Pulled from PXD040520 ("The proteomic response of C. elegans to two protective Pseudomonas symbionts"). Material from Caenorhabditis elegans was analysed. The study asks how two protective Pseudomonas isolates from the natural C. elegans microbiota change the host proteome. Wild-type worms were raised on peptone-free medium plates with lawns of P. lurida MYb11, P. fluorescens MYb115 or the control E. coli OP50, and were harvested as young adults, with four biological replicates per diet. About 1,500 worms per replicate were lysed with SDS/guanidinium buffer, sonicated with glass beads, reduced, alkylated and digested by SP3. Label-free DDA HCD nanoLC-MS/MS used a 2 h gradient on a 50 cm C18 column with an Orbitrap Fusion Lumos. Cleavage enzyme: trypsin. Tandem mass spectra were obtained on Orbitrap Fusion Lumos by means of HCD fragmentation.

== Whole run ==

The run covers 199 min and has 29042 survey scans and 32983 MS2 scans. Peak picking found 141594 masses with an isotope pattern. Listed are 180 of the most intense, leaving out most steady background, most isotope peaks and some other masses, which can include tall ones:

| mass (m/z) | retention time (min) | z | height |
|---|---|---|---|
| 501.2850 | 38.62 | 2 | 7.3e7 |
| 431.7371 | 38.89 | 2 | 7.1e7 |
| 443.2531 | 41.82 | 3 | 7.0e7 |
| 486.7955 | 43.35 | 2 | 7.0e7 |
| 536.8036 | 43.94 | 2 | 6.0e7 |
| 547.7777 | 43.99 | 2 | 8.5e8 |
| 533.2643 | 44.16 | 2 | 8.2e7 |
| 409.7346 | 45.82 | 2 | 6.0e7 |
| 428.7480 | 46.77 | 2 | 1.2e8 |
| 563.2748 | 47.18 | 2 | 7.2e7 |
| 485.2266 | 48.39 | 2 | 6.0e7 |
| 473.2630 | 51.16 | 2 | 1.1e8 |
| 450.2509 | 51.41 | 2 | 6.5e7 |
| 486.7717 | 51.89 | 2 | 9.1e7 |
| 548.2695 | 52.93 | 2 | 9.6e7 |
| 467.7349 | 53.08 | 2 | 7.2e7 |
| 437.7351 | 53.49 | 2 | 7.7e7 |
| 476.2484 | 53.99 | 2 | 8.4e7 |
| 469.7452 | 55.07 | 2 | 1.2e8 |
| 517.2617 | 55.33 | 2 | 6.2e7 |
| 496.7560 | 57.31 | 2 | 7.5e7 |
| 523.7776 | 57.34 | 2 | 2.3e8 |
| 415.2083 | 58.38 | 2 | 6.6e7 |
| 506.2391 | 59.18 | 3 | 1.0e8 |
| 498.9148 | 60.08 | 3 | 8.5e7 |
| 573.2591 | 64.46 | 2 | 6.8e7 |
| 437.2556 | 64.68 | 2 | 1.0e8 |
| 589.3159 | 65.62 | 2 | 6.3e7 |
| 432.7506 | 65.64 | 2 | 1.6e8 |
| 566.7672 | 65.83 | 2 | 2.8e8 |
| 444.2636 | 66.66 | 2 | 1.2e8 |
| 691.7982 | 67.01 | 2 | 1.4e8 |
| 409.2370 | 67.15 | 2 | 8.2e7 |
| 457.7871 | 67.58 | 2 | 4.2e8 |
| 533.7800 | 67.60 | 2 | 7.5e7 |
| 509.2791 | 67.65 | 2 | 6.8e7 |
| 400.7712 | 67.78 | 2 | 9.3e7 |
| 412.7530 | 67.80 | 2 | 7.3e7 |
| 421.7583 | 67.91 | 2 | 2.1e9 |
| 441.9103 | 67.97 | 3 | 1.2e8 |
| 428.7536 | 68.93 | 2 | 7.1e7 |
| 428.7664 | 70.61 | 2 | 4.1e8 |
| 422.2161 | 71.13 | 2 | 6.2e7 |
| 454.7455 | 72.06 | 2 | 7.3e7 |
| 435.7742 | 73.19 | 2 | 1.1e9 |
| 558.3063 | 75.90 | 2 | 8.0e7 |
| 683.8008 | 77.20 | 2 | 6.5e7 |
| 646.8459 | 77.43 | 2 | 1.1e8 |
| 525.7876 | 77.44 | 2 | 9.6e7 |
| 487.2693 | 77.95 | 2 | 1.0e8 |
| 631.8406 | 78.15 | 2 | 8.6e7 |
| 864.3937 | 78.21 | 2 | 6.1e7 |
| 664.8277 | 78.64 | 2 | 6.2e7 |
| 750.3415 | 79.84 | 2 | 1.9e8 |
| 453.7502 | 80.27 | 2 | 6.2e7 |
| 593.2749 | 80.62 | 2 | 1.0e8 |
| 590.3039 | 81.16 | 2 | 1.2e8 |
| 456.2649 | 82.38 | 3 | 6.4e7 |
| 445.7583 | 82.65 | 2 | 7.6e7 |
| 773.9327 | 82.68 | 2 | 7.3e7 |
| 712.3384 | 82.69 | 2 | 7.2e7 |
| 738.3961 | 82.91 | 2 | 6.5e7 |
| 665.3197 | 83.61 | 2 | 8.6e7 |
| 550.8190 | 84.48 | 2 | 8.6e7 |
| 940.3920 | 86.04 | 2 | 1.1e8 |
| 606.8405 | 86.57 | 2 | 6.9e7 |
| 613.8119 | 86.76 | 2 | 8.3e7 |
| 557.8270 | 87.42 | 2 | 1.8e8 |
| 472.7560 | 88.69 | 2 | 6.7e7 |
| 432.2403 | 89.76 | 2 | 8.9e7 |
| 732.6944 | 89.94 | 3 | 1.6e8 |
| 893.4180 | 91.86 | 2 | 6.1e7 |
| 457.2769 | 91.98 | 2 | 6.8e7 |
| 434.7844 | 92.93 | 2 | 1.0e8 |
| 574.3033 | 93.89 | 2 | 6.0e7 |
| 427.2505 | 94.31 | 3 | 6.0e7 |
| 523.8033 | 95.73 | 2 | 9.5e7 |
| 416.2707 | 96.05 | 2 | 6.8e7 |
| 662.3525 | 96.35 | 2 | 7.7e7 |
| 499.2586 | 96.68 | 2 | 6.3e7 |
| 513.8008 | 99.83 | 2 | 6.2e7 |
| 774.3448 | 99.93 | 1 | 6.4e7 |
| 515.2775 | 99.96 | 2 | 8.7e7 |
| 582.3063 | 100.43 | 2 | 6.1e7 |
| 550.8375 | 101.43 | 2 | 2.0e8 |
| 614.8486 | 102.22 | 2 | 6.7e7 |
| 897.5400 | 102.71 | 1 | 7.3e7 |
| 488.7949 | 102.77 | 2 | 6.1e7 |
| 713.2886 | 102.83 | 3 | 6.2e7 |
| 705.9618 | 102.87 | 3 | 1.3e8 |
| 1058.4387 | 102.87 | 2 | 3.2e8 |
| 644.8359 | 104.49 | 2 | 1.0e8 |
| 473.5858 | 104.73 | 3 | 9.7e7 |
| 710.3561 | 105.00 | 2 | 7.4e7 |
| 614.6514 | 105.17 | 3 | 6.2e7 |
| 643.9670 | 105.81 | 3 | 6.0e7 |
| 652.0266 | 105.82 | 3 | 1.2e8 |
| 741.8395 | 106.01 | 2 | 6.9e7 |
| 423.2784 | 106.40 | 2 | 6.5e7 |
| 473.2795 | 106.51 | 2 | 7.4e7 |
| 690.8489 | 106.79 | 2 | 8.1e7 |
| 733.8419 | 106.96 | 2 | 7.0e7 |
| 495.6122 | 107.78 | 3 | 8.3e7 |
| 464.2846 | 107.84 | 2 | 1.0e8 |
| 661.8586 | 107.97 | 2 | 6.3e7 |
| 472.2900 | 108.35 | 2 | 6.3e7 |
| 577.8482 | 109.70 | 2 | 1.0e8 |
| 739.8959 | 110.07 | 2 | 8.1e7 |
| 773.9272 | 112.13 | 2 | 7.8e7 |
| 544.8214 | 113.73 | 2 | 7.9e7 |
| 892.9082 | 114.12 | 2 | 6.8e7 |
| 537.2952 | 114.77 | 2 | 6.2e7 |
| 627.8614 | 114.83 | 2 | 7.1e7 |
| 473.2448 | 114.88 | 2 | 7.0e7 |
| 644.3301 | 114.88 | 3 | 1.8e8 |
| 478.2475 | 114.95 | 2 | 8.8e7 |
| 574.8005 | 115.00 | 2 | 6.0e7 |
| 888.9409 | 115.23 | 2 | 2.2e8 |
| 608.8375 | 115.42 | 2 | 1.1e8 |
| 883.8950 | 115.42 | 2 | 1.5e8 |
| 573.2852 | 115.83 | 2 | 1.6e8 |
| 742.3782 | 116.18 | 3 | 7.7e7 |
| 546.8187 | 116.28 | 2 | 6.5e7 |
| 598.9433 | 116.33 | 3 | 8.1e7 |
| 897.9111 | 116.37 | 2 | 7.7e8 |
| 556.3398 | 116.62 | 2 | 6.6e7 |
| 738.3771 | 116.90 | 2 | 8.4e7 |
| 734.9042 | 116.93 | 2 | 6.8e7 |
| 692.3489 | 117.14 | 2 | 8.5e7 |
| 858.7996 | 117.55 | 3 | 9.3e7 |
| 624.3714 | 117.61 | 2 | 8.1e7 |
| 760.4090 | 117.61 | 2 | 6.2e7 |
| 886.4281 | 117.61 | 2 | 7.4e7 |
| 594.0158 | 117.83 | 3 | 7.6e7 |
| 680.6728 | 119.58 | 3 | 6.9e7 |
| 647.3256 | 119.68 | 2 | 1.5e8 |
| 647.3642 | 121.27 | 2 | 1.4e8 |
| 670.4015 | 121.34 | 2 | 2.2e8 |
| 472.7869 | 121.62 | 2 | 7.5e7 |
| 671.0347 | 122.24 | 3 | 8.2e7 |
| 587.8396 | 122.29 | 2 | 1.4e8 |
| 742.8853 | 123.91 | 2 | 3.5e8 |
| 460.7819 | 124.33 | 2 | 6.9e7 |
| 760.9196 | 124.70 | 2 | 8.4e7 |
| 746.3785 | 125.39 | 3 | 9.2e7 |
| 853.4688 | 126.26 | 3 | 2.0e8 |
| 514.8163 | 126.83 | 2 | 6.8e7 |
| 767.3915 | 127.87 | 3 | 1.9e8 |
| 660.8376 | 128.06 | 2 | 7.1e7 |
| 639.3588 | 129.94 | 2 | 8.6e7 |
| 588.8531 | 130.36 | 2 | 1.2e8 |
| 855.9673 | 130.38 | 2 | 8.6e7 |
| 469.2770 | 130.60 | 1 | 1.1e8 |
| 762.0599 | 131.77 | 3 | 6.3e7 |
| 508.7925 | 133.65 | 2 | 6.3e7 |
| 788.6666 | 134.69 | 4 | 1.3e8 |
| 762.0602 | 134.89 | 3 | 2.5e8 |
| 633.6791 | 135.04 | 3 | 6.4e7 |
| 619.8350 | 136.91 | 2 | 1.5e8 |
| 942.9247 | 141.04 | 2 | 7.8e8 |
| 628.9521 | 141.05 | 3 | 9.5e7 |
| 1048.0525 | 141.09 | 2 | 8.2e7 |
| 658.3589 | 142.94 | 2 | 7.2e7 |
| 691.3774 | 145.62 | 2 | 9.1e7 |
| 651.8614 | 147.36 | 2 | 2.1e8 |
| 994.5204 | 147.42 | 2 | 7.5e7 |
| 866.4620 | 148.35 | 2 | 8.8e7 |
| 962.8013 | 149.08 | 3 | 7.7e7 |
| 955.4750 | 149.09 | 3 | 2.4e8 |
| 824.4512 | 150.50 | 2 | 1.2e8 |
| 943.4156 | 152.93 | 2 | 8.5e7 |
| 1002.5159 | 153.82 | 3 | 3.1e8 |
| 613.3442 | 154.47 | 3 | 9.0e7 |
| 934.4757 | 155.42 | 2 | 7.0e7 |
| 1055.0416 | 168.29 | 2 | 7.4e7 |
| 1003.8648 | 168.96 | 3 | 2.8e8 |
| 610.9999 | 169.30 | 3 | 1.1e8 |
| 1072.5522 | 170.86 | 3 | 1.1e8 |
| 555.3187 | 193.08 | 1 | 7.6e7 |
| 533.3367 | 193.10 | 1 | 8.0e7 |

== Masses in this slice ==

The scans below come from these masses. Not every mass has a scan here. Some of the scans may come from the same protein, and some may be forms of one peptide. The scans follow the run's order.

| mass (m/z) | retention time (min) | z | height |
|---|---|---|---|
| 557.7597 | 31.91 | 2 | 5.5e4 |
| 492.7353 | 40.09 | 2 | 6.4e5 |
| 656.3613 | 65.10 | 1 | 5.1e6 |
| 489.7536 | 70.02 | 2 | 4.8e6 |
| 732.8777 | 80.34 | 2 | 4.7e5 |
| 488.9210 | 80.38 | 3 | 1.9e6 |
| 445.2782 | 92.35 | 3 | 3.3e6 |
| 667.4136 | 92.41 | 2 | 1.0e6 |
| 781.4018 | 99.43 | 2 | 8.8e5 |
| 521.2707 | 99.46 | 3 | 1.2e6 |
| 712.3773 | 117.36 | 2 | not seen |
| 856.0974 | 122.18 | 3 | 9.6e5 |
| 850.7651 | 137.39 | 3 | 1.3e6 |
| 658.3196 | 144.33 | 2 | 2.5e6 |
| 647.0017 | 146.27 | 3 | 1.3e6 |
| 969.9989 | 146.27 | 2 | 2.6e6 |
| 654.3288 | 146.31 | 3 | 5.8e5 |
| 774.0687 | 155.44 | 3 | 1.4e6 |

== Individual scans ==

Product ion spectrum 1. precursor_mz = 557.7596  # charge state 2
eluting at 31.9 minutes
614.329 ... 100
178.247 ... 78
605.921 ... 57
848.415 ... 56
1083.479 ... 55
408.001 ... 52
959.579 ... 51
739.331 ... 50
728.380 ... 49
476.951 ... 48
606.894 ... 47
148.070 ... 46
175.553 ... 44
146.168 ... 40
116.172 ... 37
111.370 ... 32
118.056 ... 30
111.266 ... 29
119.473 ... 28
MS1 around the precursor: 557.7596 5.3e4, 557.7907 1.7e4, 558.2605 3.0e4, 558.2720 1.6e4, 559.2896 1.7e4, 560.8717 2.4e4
Peak annotations:
y5 614.329
y6 728.380
Top hit: AADENPENVR
Match probability: 0.60
From: Trehalose-phosphatase (gob-1, Q9XTQ5), if the peptide is right

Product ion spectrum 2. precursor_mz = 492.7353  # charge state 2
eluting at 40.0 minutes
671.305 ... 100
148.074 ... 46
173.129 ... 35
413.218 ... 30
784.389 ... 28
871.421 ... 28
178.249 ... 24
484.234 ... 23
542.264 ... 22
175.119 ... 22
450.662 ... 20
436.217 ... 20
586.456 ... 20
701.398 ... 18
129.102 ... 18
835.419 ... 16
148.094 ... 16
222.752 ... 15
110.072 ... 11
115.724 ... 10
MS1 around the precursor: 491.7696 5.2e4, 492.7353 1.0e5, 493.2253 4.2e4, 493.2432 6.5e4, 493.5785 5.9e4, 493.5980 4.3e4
Peak annotations:
y3 413.218
y4 542.264
y5 671.305
y6 784.389
y7 871.421
y7++ 436.217
y1-H2O 129.102
parent-NH3++ 484.234
immonium H 110.072
Top hit: (+42.01)-ASLEEHEK
Match probability: 0.99
From: 26S proteasome non-ATPase regulatory subunit 5 (CELE_F35G12.12, Q20058)

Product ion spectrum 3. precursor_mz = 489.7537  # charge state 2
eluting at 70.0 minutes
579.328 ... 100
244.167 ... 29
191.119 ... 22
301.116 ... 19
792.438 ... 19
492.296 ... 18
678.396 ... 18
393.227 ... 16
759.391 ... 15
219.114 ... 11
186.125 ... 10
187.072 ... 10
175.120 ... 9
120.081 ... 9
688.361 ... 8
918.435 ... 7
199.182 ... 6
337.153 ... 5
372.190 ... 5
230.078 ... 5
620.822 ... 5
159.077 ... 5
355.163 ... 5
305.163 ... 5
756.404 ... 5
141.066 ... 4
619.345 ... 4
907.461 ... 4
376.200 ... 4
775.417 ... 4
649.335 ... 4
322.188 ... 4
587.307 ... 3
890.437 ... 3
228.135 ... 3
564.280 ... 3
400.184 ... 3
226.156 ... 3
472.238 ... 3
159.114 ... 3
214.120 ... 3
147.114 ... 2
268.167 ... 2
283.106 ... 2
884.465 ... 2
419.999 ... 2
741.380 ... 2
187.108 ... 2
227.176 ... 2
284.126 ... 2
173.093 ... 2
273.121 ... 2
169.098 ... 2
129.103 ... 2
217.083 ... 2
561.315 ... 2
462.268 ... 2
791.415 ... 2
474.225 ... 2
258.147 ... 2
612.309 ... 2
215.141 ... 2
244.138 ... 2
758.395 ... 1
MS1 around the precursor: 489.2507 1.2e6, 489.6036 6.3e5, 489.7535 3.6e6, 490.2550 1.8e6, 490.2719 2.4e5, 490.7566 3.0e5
Peak annotations:
y1 175.120
y2 322.188
y3 393.227
y4 492.296
y5 579.328
y6 678.396
y7 792.438
y8 907.461
b2 187.072
b3 301.116
b4 400.184
y2-NH3 305.163
y3-NH3 376.200
y5-H2O 561.315
y7-NH3 775.417
y8-NH3 890.437
b3-H2O 283.106
a2 159.077
a3 273.121
a4 372.190
VS-CO internal 159.114
VS-H2O internal 169.098
NV-CO internal 186.125
VS internal 187.108
AF-CO internal 191.119
NV internal 214.120
AF internal 219.114
DN internal 230.078
SVA internal 258.147
immonium F 120.081
Top hit: ADNVSVAFR
Match probability: 0.99
From: Long-chain-fatty-acid--CoA ligase (acs-13, Q9N302)

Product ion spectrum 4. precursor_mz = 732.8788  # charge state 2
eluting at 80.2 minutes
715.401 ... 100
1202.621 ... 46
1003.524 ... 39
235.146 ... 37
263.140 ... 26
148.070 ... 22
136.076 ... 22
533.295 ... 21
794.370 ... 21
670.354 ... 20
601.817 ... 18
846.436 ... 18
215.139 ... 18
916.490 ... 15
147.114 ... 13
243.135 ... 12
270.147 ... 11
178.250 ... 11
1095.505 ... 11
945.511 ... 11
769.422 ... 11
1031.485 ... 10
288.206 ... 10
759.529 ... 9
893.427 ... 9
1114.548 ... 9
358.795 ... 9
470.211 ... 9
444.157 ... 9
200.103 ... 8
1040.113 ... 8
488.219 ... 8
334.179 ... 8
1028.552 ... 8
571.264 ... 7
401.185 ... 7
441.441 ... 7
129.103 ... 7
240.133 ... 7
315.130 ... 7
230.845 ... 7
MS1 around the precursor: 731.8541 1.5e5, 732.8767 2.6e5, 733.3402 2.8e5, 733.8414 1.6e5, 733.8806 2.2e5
Peak annotations:
y1 147.114
y5 533.295
y6 670.354
y7 769.422
y8 916.490
y9 1003.524
y11 1202.621
y11++ 601.817
b2 263.140
b3 334.179
y1-H2O 129.103
y10-NH3 1114.548
a2 235.146
AQ internal 200.103
immonium Y 136.076
Top hit: YVAQSFVHGESLK
Match probability: 0.99
From: Long-chain-fatty-acid--CoA ligase (acs-13, Q9N302)

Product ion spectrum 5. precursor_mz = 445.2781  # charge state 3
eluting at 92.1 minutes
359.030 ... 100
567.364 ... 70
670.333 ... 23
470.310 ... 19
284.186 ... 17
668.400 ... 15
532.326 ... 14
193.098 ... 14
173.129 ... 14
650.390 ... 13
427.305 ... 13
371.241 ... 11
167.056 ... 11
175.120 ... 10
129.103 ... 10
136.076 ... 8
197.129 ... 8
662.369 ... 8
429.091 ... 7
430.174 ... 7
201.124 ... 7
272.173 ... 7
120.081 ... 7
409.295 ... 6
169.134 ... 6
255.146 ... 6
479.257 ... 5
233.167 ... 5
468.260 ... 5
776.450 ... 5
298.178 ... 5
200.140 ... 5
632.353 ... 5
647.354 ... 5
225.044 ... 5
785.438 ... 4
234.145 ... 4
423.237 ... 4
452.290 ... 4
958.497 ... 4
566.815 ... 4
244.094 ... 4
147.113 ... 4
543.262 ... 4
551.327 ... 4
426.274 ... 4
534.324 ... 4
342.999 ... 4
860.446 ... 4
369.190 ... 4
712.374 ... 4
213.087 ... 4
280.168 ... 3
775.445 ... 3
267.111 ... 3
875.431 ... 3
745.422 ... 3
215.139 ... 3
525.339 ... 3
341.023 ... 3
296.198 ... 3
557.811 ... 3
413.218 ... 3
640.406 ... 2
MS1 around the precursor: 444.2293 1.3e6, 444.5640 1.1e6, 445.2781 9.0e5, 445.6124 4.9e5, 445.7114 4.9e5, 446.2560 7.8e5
Peak annotations:
y1 175.120
y2 272.173
y3 371.241
y4 470.310
y5 567.364
y5++ 284.186
b6 668.400
y2-NH3 255.146
b5-H2O 551.327
b6-H2O 650.390
a2 215.139
a6 640.406
PTV-H2O internal 280.168
VVP internal 296.198
PTV internal 298.178
KPTV internal 426.274
Top hit: ELKPTVVPVVPR
Match probability: 0.99
From: Long-chain-fatty-acid--CoA ligase (acs-13, Q9N302)

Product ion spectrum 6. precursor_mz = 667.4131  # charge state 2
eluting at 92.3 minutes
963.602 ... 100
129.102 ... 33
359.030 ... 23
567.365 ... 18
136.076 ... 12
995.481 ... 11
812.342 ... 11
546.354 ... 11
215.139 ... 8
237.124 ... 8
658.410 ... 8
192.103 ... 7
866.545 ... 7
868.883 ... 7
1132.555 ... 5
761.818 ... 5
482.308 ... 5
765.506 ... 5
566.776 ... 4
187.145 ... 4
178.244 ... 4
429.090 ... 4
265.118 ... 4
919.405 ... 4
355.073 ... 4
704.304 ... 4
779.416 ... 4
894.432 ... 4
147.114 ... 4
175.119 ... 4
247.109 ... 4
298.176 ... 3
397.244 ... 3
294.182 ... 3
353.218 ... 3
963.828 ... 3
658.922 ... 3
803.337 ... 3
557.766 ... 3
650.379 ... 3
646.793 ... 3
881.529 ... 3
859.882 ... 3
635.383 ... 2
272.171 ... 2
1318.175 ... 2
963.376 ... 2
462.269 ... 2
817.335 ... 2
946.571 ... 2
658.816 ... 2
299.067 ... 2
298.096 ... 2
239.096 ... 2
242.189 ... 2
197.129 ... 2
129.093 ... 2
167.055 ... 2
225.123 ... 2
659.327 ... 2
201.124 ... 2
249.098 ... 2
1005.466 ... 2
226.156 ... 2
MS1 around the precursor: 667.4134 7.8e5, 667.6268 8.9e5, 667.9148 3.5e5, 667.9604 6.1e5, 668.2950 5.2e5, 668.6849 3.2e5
The same neutral mass as scan 5, at another charge and at about the same time. The peaks in common include that scan's y1, y2 and y5.
Peak annotations:
y1 175.119
y2 272.171
y5 567.365
y7 765.506
y8 866.545
y9++ 482.308
y10++ 546.354
b9 963.602
b2-H2O 225.123
b3-H2O 353.218
b6-H2O 650.379
b9-NH3 946.571
a2 215.139
parent-H2O++ 658.410
VP internal 197.129
TV internal 201.124
KP internal 226.156
LK internal 242.189
PTV internal 298.176
PTVV internal 397.244
Top hit: ELKPTVVPVVPR
Match probability: 0.99
From: Long-chain-fatty-acid--CoA ligase (acs-13, Q9N302)

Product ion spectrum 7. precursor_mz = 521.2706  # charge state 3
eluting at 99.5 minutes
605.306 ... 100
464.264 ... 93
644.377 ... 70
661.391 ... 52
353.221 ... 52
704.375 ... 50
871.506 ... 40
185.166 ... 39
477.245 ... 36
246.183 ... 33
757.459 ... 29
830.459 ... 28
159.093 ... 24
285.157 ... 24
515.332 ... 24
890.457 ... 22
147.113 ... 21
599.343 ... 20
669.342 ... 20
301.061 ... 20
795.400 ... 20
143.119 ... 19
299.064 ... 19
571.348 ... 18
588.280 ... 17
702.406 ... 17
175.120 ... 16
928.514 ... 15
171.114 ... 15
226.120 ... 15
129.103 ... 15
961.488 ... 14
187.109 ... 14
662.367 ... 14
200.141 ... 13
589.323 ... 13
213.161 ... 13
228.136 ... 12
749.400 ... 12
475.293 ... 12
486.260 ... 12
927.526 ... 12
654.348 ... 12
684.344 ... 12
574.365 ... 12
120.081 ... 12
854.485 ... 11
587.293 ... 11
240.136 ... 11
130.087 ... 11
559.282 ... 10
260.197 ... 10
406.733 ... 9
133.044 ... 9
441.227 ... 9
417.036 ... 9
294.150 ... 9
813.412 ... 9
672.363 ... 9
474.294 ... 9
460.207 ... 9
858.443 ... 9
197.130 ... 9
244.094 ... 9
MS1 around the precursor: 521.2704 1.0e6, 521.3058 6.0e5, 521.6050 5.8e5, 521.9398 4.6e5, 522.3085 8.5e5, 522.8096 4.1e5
Peak annotations:
y1 175.120
y4 477.245
y5 605.306
y6 704.375
y7 890.457
y8 961.488
b2 213.161
b7 672.363
b8 858.443
y5-H2O 587.293
y5-NH3 588.280
y5-H2O++ 294.150
b7-H2O 654.348
a2 185.166
immonium W 159.093
Top hit: VITDTAAWVQSQSR
Match probability: 0.99
From: Long-chain-fatty-acid--CoA ligase (acs-13, Q9N302)

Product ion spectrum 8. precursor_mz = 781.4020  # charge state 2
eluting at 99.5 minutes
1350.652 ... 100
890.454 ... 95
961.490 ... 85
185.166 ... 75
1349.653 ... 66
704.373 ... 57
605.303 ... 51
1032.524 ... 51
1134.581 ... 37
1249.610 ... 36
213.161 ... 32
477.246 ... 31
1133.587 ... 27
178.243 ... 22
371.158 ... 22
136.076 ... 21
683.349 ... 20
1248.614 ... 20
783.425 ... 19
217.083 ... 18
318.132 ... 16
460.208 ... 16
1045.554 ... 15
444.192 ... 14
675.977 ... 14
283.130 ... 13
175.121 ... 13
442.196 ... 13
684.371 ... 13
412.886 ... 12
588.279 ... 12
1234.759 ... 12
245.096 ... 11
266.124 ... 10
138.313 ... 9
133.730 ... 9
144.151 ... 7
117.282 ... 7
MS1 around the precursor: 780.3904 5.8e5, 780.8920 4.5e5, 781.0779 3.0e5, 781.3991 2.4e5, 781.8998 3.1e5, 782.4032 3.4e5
Same neutral mass as scan 7, in a different charge state and at about the same time. Shared peaks include scan 7's b2, y1, y4, y5, y6, y7 and y8.
Peak annotations:
y1 175.121
y4 477.246
y5 605.303
y6 704.373
y7 890.454
y8 961.490
y9 1032.524
y10 1133.587
y11 1248.614
y12 1349.653
b2 213.161
y5-NH3 588.279
a2 185.166
TD internal 217.083
TDT internal 318.132
y10 iso1 1134.581
y12 iso1 1350.652
Top hit: VITDTAAWVQSQSR
Match probability: 0.99
From: Long-chain-fatty-acid--CoA ligase (acs-13, Q9N302)

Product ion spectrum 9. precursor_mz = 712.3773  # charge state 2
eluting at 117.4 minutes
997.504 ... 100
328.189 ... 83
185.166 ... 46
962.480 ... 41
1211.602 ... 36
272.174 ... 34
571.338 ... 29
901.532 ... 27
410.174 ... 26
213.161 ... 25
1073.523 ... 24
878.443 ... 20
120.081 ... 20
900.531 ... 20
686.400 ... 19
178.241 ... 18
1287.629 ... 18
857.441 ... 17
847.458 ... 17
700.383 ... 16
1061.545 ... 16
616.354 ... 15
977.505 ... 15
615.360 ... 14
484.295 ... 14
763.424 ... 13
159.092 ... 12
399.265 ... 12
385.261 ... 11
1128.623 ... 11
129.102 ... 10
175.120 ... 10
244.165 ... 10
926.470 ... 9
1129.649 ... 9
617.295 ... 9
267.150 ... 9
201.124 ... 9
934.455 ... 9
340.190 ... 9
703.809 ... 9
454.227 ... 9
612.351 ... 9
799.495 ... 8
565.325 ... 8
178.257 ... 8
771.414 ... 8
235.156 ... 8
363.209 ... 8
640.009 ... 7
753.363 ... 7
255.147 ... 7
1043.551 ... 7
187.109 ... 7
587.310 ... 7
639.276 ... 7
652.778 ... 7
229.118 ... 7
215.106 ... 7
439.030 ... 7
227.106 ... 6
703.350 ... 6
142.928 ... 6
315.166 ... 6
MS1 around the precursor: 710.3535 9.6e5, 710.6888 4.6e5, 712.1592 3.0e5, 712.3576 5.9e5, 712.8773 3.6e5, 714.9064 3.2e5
Peak annotations:
y6 771.414
y8 997.504
y10 1211.602
b2 213.161
b3 328.189
b9 1043.551
y1-H2O 129.102
y2-NH3 201.124
a2 185.166
PEL internal 340.190
PELNY internal 617.295
Top hit: LVDVPELNYYAK
Match probability: 0.90
From: Long-chain-fatty-acid--CoA ligase (acs-13, Q9N302)
Another precursor seems to contribute: RVVEQGTSSEVDFEWIPR, 3+, precursor 712.02. Ions: y1 175.120, y2 272.174, y3 385.261, b4 484.295, y4 571.338, b5 612.351, y5 700.383, y6 847.458, y7 962.480, y8 1061.545, b10 1073.523, b12 1287.629

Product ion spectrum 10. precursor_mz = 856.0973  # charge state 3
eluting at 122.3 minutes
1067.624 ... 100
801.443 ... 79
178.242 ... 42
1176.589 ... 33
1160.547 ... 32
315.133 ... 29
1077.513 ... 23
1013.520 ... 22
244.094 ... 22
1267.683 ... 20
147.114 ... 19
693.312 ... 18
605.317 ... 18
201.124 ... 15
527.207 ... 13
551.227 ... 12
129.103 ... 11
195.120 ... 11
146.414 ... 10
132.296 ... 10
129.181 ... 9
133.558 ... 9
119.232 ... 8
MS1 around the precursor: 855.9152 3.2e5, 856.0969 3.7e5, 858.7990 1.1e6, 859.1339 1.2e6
Peak annotations:
y1 147.114
y3++ 195.120
y5 605.317
y7 801.443
y10 1176.589
b5 693.312
b9 1077.513
y1-H2O 129.103
y9-CH4SO 1013.520
b10-H2O 1160.547
SL internal 201.124
Top hit: FKEQC(+57.02)PSLSTLVVM(+15.99)EPVTDELK
Match probability: 0.90
From: Long-chain-fatty-acid--CoA ligase (acs-13, Q9N302)

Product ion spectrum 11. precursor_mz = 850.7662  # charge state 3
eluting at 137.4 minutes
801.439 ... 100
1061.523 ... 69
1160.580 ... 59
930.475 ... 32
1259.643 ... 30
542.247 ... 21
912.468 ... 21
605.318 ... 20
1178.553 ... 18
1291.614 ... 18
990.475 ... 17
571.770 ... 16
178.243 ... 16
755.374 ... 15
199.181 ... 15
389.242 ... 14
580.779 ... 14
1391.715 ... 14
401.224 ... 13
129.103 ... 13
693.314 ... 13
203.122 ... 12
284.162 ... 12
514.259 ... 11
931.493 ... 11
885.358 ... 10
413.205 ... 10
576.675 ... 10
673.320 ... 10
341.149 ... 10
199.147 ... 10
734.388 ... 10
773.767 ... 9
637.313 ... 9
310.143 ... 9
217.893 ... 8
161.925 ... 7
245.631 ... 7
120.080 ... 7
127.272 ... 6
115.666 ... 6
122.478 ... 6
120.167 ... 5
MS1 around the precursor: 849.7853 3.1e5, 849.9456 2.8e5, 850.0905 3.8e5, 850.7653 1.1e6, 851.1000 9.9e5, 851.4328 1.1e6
Against scan 10, this peptide measures about 15.99 Da lighter. Shared peaks include scan 10's b5, y5 and y7. Moved by the same mass: scan 10's y10 to 1160.580.
Peak annotations:
y3 389.242
y5 605.318
y7 801.439
y7++ 401.224
y8 930.475
y9 1061.523
y10 1160.580
y11 1259.643
b5 693.314
b8 990.475
b10 1178.553
b11 1291.614
y1-H2O 129.103
y8-H2O 912.468
b10-H2O++ 580.779
b11-H2O++ 637.313
VV internal 199.147
PVTD internal 413.205
PVTDE internal 542.247
immonium F 120.080
Top hit: FKEQC(+57.02)PSLSTLVVMEPVTDELK
Match probability: 0.90
From: Long-chain-fatty-acid--CoA ligase (acs-13, Q9N302)

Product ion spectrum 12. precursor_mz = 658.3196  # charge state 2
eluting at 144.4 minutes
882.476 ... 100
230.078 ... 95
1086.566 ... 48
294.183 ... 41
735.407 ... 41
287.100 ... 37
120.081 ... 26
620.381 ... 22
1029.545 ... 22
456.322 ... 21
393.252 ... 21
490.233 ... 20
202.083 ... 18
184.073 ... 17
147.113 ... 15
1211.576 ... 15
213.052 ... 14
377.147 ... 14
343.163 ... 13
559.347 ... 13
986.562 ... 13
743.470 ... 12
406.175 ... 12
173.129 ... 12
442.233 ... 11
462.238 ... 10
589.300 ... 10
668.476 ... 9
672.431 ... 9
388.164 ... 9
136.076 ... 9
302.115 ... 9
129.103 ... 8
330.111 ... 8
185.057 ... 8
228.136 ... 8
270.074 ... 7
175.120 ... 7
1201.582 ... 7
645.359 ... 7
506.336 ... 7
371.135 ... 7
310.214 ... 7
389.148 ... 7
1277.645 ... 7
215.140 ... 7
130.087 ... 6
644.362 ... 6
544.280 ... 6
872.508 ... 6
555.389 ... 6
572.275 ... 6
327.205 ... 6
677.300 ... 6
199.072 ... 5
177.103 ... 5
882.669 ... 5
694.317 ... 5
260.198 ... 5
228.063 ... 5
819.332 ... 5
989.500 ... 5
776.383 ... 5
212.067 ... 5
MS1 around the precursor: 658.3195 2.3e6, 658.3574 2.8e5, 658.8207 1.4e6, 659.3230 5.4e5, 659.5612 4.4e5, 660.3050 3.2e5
Peak annotations:
y1 147.113
y2 294.183
y3 393.252
y4 506.336
y5 620.381
y6 735.407
y7 882.476
y8 1029.545
y9 1086.566
b2 230.078
b3 287.100
y1-H2O 129.103
y1-NH3 130.087
b2-H2O 212.067
b2-NH3 213.052
b3-NH3 270.074
a2 202.083
NL internal 228.136
NLV internal 327.205
DNL internal 343.163
FDN internal 377.147
DNLV internal 442.233
FDNL internal 490.233
immonium F 120.081
Top hit: NDGFFDNLVFK
Match probability: 0.99
From: Long-chain-fatty-acid--CoA ligase (acs-13, Q9N302)

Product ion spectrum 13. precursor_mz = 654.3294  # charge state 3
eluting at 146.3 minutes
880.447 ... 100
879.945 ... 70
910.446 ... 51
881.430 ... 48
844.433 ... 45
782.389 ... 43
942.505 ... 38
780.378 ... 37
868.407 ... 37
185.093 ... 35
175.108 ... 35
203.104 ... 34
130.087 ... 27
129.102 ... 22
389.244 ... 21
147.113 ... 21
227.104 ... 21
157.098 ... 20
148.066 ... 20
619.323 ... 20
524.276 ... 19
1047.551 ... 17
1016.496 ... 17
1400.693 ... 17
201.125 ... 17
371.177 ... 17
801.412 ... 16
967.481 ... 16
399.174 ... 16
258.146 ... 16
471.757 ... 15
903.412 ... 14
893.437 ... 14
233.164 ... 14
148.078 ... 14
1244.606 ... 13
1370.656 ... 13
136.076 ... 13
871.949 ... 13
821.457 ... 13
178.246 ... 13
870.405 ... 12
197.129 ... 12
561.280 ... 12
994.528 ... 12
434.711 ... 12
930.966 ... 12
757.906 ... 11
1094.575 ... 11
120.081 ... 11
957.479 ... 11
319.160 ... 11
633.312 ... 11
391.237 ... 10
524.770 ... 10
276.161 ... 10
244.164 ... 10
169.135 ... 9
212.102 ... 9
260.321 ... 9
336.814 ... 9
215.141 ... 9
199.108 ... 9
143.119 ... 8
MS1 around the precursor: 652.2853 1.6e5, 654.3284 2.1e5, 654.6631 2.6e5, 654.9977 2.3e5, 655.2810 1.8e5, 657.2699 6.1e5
Peak annotations:
y1 147.113
y2 276.161
y3 389.244
y5 633.312
y6 780.378
y7 881.430
y8 994.528
y10 1244.606
y12 1400.693
y15++ 844.433
y16++ 879.945
b2 203.104
b6 561.280
b9 868.407
b10 967.481
y1-H2O 129.102
y1-NH3 130.087
y2-H2O 258.146
b2-H2O 185.093
a2 175.108
GV internal 157.098
LT-H2O internal 197.129
SL internal 201.125
LT internal 215.141
immonium F 120.081
y16++ iso1 880.447
Top hit: TTASSLGVEVLTFEDLEK + a sodium ion in place of a proton (+21.982 Da) (site open)
Match probability: 0.90
From: Long-chain-fatty-acid--CoA ligase (acs-13, Q9N302)

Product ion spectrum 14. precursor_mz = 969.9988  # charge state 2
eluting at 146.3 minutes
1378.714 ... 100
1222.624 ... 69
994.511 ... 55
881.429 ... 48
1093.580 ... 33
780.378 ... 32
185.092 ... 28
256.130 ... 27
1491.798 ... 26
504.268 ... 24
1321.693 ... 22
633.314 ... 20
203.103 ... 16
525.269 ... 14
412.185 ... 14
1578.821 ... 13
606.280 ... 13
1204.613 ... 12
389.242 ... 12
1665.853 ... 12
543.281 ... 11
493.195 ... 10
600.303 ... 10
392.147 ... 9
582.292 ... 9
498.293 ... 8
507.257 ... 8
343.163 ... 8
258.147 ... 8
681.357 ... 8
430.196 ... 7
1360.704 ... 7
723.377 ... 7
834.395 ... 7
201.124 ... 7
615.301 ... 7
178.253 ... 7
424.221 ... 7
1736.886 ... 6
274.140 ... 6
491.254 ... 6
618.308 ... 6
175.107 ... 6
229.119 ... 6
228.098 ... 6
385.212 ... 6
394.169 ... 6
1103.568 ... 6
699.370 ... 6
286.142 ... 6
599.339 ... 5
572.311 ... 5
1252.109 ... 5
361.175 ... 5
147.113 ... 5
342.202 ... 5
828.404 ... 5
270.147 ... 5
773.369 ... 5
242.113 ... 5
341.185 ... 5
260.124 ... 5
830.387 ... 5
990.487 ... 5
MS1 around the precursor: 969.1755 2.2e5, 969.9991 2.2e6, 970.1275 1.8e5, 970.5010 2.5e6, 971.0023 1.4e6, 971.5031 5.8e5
Relative to scan 13, the neutral mass is about 21.98 Da lighter. Recurring here: scan 13's b2, y1, y3, y5, y6, y7 and y8. Shifted by that mass: scan 13's y10 to 1222.624, y12 to 1378.714.
Peak annotations:
y1 147.113
y3 389.242
y4 504.268
y5 633.314
y6 780.378
y7 881.429
y8 994.511
y9 1093.580
y10 1222.624
y11 1321.693
y12 1378.714
y13 1491.798
y14 1578.821
y15 1665.853
y16 1736.886
b2 203.103
b3 274.140
b4 361.175
b7 618.308
y2-H2O 258.147
y5-H2O 615.301
y10-H2O 1204.613
y12-H2O 1360.704
b2-H2O 185.092
b3-H2O 256.130
b4-H2O 343.163
b5-H2O 430.196
b6-H2O 543.281
b7-H2O 600.303
b8-H2O 699.370
b9-H2O 828.404
a2 175.107
SL internal 201.124
VE internal 229.119
TAS-H2O internal 242.113
TAS internal 260.124
GVE internal 286.142
EVL internal 342.202
GVEV internal 385.212
FED internal 392.147
LTFE internal 491.254
TFED internal 493.195
Top hit: TTASSLGVEVLTFEDLEK
Match probability: 0.99
From: Long-chain-fatty-acid--CoA ligase (acs-13, Q9N302)

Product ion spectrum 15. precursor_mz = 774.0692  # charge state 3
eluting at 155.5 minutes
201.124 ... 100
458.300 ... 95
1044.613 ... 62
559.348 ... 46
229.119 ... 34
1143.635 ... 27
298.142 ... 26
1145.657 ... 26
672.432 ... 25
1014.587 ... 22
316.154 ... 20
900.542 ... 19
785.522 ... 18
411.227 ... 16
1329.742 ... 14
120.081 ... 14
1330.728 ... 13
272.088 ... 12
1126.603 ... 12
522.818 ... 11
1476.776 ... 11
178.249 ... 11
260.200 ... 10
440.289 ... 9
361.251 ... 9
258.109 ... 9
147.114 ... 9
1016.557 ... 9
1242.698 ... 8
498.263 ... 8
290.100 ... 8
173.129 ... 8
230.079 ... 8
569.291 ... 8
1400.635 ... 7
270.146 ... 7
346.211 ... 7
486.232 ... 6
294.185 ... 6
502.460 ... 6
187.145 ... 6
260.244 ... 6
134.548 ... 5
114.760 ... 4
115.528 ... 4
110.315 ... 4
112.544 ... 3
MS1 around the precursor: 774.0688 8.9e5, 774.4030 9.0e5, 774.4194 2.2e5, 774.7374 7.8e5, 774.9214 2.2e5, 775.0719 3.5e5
Peak annotations:
y1 147.114
y2 260.200
y3 361.251
y4 458.300
y5 559.348
y6 672.432
y7 785.522
y8 900.542
y9 1014.587
y10 1143.635
y11 1242.698
y12 1329.742
y13 1476.776
b2 229.119
b3 316.154
y4-H2O 440.289
y10-NH3 1126.603
b3-H2O 298.142
b4-H2O 411.227
b5-H2O 498.263
b6-H2O 569.291
a2 201.124
ND internal 230.079
EQ internal 258.109
immonium F 120.081
Top hit: DISLSAEQFSVENDLLTPTLK
Match probability: 0.99
From: Long-chain-fatty-acid--CoA ligase (acs-13, Q9N302)

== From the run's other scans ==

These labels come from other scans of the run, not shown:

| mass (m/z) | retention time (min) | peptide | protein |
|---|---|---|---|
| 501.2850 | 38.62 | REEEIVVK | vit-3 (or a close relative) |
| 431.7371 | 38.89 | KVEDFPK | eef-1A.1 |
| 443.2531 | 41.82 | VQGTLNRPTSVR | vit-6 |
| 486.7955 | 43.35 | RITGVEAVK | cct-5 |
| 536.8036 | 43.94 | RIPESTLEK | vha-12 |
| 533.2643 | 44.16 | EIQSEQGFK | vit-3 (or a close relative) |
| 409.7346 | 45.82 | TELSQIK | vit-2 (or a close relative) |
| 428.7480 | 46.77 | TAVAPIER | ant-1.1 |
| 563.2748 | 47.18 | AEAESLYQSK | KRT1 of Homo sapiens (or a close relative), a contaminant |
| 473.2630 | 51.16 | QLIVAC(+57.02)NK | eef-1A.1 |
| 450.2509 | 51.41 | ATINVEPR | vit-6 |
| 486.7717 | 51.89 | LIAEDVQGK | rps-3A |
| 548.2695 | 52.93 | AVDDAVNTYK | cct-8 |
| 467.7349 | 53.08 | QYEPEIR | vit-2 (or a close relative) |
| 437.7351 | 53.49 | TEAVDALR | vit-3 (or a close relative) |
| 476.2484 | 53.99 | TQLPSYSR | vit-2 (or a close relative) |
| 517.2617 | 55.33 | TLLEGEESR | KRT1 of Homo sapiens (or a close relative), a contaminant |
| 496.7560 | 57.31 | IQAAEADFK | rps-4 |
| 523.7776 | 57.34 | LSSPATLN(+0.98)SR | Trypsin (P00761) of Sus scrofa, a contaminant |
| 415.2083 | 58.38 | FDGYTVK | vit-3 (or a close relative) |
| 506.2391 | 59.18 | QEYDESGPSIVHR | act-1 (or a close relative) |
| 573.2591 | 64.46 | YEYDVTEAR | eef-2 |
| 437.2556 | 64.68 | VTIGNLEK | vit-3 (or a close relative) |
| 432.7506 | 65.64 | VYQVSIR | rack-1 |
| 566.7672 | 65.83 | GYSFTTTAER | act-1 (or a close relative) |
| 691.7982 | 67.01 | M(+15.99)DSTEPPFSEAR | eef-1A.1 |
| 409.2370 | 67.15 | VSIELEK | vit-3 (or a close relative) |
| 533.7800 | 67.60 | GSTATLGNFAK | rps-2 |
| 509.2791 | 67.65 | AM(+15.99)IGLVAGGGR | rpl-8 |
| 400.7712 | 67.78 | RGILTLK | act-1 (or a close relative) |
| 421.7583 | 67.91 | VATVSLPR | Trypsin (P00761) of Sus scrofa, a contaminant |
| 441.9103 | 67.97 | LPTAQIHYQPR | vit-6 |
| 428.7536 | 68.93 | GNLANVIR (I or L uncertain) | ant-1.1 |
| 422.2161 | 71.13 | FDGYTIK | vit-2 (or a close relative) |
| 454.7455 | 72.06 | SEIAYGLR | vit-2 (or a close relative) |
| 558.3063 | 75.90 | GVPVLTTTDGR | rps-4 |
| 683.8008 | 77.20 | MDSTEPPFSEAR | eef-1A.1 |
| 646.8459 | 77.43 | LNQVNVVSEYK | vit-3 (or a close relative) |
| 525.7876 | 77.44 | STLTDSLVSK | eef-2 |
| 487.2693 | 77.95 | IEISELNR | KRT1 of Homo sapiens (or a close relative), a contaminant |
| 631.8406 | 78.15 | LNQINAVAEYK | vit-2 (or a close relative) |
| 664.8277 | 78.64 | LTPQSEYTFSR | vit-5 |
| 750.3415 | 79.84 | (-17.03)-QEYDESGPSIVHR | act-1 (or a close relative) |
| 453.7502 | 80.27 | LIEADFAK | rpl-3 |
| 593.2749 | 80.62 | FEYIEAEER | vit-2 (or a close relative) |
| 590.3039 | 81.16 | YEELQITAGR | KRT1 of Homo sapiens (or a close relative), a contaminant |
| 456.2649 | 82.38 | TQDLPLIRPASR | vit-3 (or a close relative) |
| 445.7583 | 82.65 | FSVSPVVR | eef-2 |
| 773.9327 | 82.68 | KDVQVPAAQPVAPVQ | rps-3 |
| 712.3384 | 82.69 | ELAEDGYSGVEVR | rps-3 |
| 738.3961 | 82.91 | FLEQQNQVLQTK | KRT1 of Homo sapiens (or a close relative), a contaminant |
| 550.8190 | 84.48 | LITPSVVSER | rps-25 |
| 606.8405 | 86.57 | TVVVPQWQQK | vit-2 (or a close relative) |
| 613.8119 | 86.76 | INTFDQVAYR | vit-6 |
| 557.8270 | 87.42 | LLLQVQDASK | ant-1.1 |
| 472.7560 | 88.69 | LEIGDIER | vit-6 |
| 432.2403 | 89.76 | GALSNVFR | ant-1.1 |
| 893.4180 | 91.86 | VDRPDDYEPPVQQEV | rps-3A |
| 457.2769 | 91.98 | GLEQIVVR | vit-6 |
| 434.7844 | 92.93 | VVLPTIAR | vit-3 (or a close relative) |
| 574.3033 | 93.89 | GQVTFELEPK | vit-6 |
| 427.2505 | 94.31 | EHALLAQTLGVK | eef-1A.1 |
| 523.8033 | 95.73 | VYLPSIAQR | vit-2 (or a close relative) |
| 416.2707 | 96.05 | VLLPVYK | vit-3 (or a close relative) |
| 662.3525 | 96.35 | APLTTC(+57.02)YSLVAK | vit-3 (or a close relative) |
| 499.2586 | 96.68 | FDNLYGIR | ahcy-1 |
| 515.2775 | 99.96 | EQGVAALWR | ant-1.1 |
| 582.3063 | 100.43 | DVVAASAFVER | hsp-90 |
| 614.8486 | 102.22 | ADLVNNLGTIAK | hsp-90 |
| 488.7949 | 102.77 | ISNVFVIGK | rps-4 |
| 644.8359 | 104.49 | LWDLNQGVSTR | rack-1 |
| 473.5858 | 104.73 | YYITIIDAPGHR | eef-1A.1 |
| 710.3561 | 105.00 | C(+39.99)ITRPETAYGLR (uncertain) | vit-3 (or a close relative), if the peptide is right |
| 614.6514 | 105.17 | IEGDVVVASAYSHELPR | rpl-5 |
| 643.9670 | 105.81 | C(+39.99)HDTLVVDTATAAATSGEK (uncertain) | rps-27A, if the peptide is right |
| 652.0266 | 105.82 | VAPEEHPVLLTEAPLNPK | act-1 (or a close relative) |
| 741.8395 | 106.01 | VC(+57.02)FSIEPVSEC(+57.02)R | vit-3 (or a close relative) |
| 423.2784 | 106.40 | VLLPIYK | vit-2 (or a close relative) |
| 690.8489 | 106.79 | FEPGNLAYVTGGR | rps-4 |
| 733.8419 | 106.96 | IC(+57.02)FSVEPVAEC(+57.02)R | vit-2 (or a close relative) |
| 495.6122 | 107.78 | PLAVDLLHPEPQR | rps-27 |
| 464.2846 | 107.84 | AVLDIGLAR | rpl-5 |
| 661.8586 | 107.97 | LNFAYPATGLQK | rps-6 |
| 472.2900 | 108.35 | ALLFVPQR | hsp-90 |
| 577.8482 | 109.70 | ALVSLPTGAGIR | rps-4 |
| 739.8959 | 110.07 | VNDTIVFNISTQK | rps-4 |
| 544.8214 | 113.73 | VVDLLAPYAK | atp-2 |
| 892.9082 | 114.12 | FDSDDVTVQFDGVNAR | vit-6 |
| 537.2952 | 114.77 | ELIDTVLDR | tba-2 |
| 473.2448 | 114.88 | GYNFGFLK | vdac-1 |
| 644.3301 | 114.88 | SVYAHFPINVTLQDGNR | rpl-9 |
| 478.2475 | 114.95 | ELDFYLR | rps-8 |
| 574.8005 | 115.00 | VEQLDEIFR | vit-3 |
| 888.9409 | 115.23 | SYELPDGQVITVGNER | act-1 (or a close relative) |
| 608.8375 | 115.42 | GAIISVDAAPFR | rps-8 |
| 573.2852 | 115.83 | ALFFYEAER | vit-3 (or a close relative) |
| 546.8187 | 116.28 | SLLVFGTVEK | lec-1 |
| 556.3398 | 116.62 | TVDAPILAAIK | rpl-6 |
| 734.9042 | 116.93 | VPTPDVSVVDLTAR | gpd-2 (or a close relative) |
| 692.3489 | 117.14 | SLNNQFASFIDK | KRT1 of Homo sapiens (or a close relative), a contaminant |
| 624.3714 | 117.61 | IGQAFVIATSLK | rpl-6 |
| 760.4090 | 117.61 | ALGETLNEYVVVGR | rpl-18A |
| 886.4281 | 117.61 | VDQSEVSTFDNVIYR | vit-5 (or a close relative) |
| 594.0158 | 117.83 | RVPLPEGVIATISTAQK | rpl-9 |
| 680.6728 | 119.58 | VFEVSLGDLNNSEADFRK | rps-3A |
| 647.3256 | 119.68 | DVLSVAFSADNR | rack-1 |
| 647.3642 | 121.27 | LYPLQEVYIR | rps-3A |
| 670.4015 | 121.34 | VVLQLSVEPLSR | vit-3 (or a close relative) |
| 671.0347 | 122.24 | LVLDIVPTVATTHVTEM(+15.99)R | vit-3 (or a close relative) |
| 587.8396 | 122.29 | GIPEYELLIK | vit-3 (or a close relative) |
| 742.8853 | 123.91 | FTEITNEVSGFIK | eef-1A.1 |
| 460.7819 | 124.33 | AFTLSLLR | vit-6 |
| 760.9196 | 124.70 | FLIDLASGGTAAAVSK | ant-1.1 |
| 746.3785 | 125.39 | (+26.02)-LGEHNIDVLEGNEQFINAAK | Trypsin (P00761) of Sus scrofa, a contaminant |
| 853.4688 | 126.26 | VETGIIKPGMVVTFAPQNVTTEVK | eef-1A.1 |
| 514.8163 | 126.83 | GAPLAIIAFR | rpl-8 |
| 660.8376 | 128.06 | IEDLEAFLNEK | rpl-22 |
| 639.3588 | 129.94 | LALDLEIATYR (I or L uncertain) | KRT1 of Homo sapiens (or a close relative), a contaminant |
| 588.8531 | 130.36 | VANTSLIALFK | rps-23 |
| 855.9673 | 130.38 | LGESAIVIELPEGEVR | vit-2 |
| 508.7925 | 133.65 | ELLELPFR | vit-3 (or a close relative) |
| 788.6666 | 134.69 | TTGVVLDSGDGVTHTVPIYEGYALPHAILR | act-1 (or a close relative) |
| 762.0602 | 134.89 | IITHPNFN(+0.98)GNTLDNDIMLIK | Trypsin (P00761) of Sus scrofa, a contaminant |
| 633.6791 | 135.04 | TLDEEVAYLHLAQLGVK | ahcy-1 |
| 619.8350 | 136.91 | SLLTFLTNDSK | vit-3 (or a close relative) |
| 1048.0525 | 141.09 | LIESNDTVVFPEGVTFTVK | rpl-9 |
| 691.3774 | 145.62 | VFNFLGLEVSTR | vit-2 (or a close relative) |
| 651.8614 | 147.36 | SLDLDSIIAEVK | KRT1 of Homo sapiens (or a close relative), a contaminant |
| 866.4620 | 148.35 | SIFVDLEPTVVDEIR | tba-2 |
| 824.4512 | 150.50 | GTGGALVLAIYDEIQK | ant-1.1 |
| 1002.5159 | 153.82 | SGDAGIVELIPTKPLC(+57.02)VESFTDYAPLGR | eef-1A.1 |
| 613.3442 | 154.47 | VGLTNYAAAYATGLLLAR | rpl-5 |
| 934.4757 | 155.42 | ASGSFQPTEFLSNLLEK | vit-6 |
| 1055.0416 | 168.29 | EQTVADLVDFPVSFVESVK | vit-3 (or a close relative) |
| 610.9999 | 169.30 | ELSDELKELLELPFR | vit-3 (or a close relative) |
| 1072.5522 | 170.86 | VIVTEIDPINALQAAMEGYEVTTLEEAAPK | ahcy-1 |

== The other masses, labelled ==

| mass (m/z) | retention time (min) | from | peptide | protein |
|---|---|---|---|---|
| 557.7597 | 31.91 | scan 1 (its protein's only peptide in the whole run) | AADENPENVR (uncertain) | gob-1, if the peptide is right (rests on one peptide) |
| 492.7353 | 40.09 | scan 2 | (+42.01)-ASLEEHEK | 26S proteasome non-ATPase regulatory subunit 5 (Q20058) |
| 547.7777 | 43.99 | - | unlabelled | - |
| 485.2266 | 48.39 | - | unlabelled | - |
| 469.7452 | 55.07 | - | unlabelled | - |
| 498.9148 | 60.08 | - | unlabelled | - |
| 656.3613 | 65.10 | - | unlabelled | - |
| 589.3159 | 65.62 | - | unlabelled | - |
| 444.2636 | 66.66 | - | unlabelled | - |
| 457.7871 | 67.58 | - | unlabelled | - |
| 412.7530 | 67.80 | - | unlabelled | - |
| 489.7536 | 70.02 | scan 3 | ADNVSVAFR | acs-13 |
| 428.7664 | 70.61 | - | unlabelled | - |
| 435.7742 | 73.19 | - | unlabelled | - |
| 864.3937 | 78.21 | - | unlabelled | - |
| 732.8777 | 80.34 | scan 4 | YVAQSFVHGESLK | acs-13 |
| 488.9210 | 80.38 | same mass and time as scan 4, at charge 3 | YVAQSFVHGESLK | acs-13 |
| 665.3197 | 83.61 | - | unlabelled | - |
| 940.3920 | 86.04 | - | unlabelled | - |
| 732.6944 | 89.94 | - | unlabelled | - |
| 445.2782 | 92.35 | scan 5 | ELKPTVVPVVPR | acs-13 |
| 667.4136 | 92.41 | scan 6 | ELKPTVVPVVPR | acs-13 |
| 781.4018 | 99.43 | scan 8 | VITDTAAWVQSQSR | acs-13 |
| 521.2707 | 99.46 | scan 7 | VITDTAAWVQSQSR | acs-13 |
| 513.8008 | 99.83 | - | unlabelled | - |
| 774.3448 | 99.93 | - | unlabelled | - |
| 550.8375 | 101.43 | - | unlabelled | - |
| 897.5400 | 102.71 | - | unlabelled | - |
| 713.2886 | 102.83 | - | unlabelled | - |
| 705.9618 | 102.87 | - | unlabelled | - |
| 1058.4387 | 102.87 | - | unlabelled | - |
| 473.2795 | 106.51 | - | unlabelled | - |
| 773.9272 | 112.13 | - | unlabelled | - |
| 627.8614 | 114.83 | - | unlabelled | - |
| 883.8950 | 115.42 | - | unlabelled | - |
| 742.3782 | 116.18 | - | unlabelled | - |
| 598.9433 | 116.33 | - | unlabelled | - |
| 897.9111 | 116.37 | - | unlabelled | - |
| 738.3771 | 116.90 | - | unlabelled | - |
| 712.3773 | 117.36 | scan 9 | LVDVPELNYYAK | acs-13 |
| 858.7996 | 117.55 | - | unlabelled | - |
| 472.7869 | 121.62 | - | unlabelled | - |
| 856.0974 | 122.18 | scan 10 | FKEQC(+57.02)PSLSTLVVM(+15.99)EPVTDELK | acs-13 |
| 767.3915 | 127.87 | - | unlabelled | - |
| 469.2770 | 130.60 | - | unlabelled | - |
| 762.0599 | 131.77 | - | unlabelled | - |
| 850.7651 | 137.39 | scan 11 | FKEQC(+57.02)PSLSTLVVMEPVTDELK | acs-13 |
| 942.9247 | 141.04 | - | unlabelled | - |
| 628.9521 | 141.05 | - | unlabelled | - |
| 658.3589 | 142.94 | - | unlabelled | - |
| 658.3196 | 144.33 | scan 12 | NDGFFDNLVFK | acs-13 |
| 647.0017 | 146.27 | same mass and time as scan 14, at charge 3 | TTASSLGVEVLTFEDLEK | acs-13 |
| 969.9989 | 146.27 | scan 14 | TTASSLGVEVLTFEDLEK | acs-13 |
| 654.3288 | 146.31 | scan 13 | TTASSLGVEVLTFEDLEK with a sodium ion in place of a proton (+21.982 Da); the site is not settled | acs-13 |
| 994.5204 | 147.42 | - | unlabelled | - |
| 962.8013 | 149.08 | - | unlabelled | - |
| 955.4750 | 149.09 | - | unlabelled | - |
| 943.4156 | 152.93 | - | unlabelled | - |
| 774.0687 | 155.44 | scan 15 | DISLSAEQFSVENDLLTPTLK | acs-13 |
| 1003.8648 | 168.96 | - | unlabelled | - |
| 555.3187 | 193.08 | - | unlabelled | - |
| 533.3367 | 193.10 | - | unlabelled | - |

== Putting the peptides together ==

- Scans 3, 4, 5, 6, 7, 8, 9, 10, 11, 12, 13, 14 and 15: 9 peptides of Long-chain-fatty-acid--CoA ligase (acs-13, Q9N302). These scans cover residues 2-15, 153-161, 235-274, 378-389, 430-440, 513-524, 604-616 and 677-697 of its 719 residues.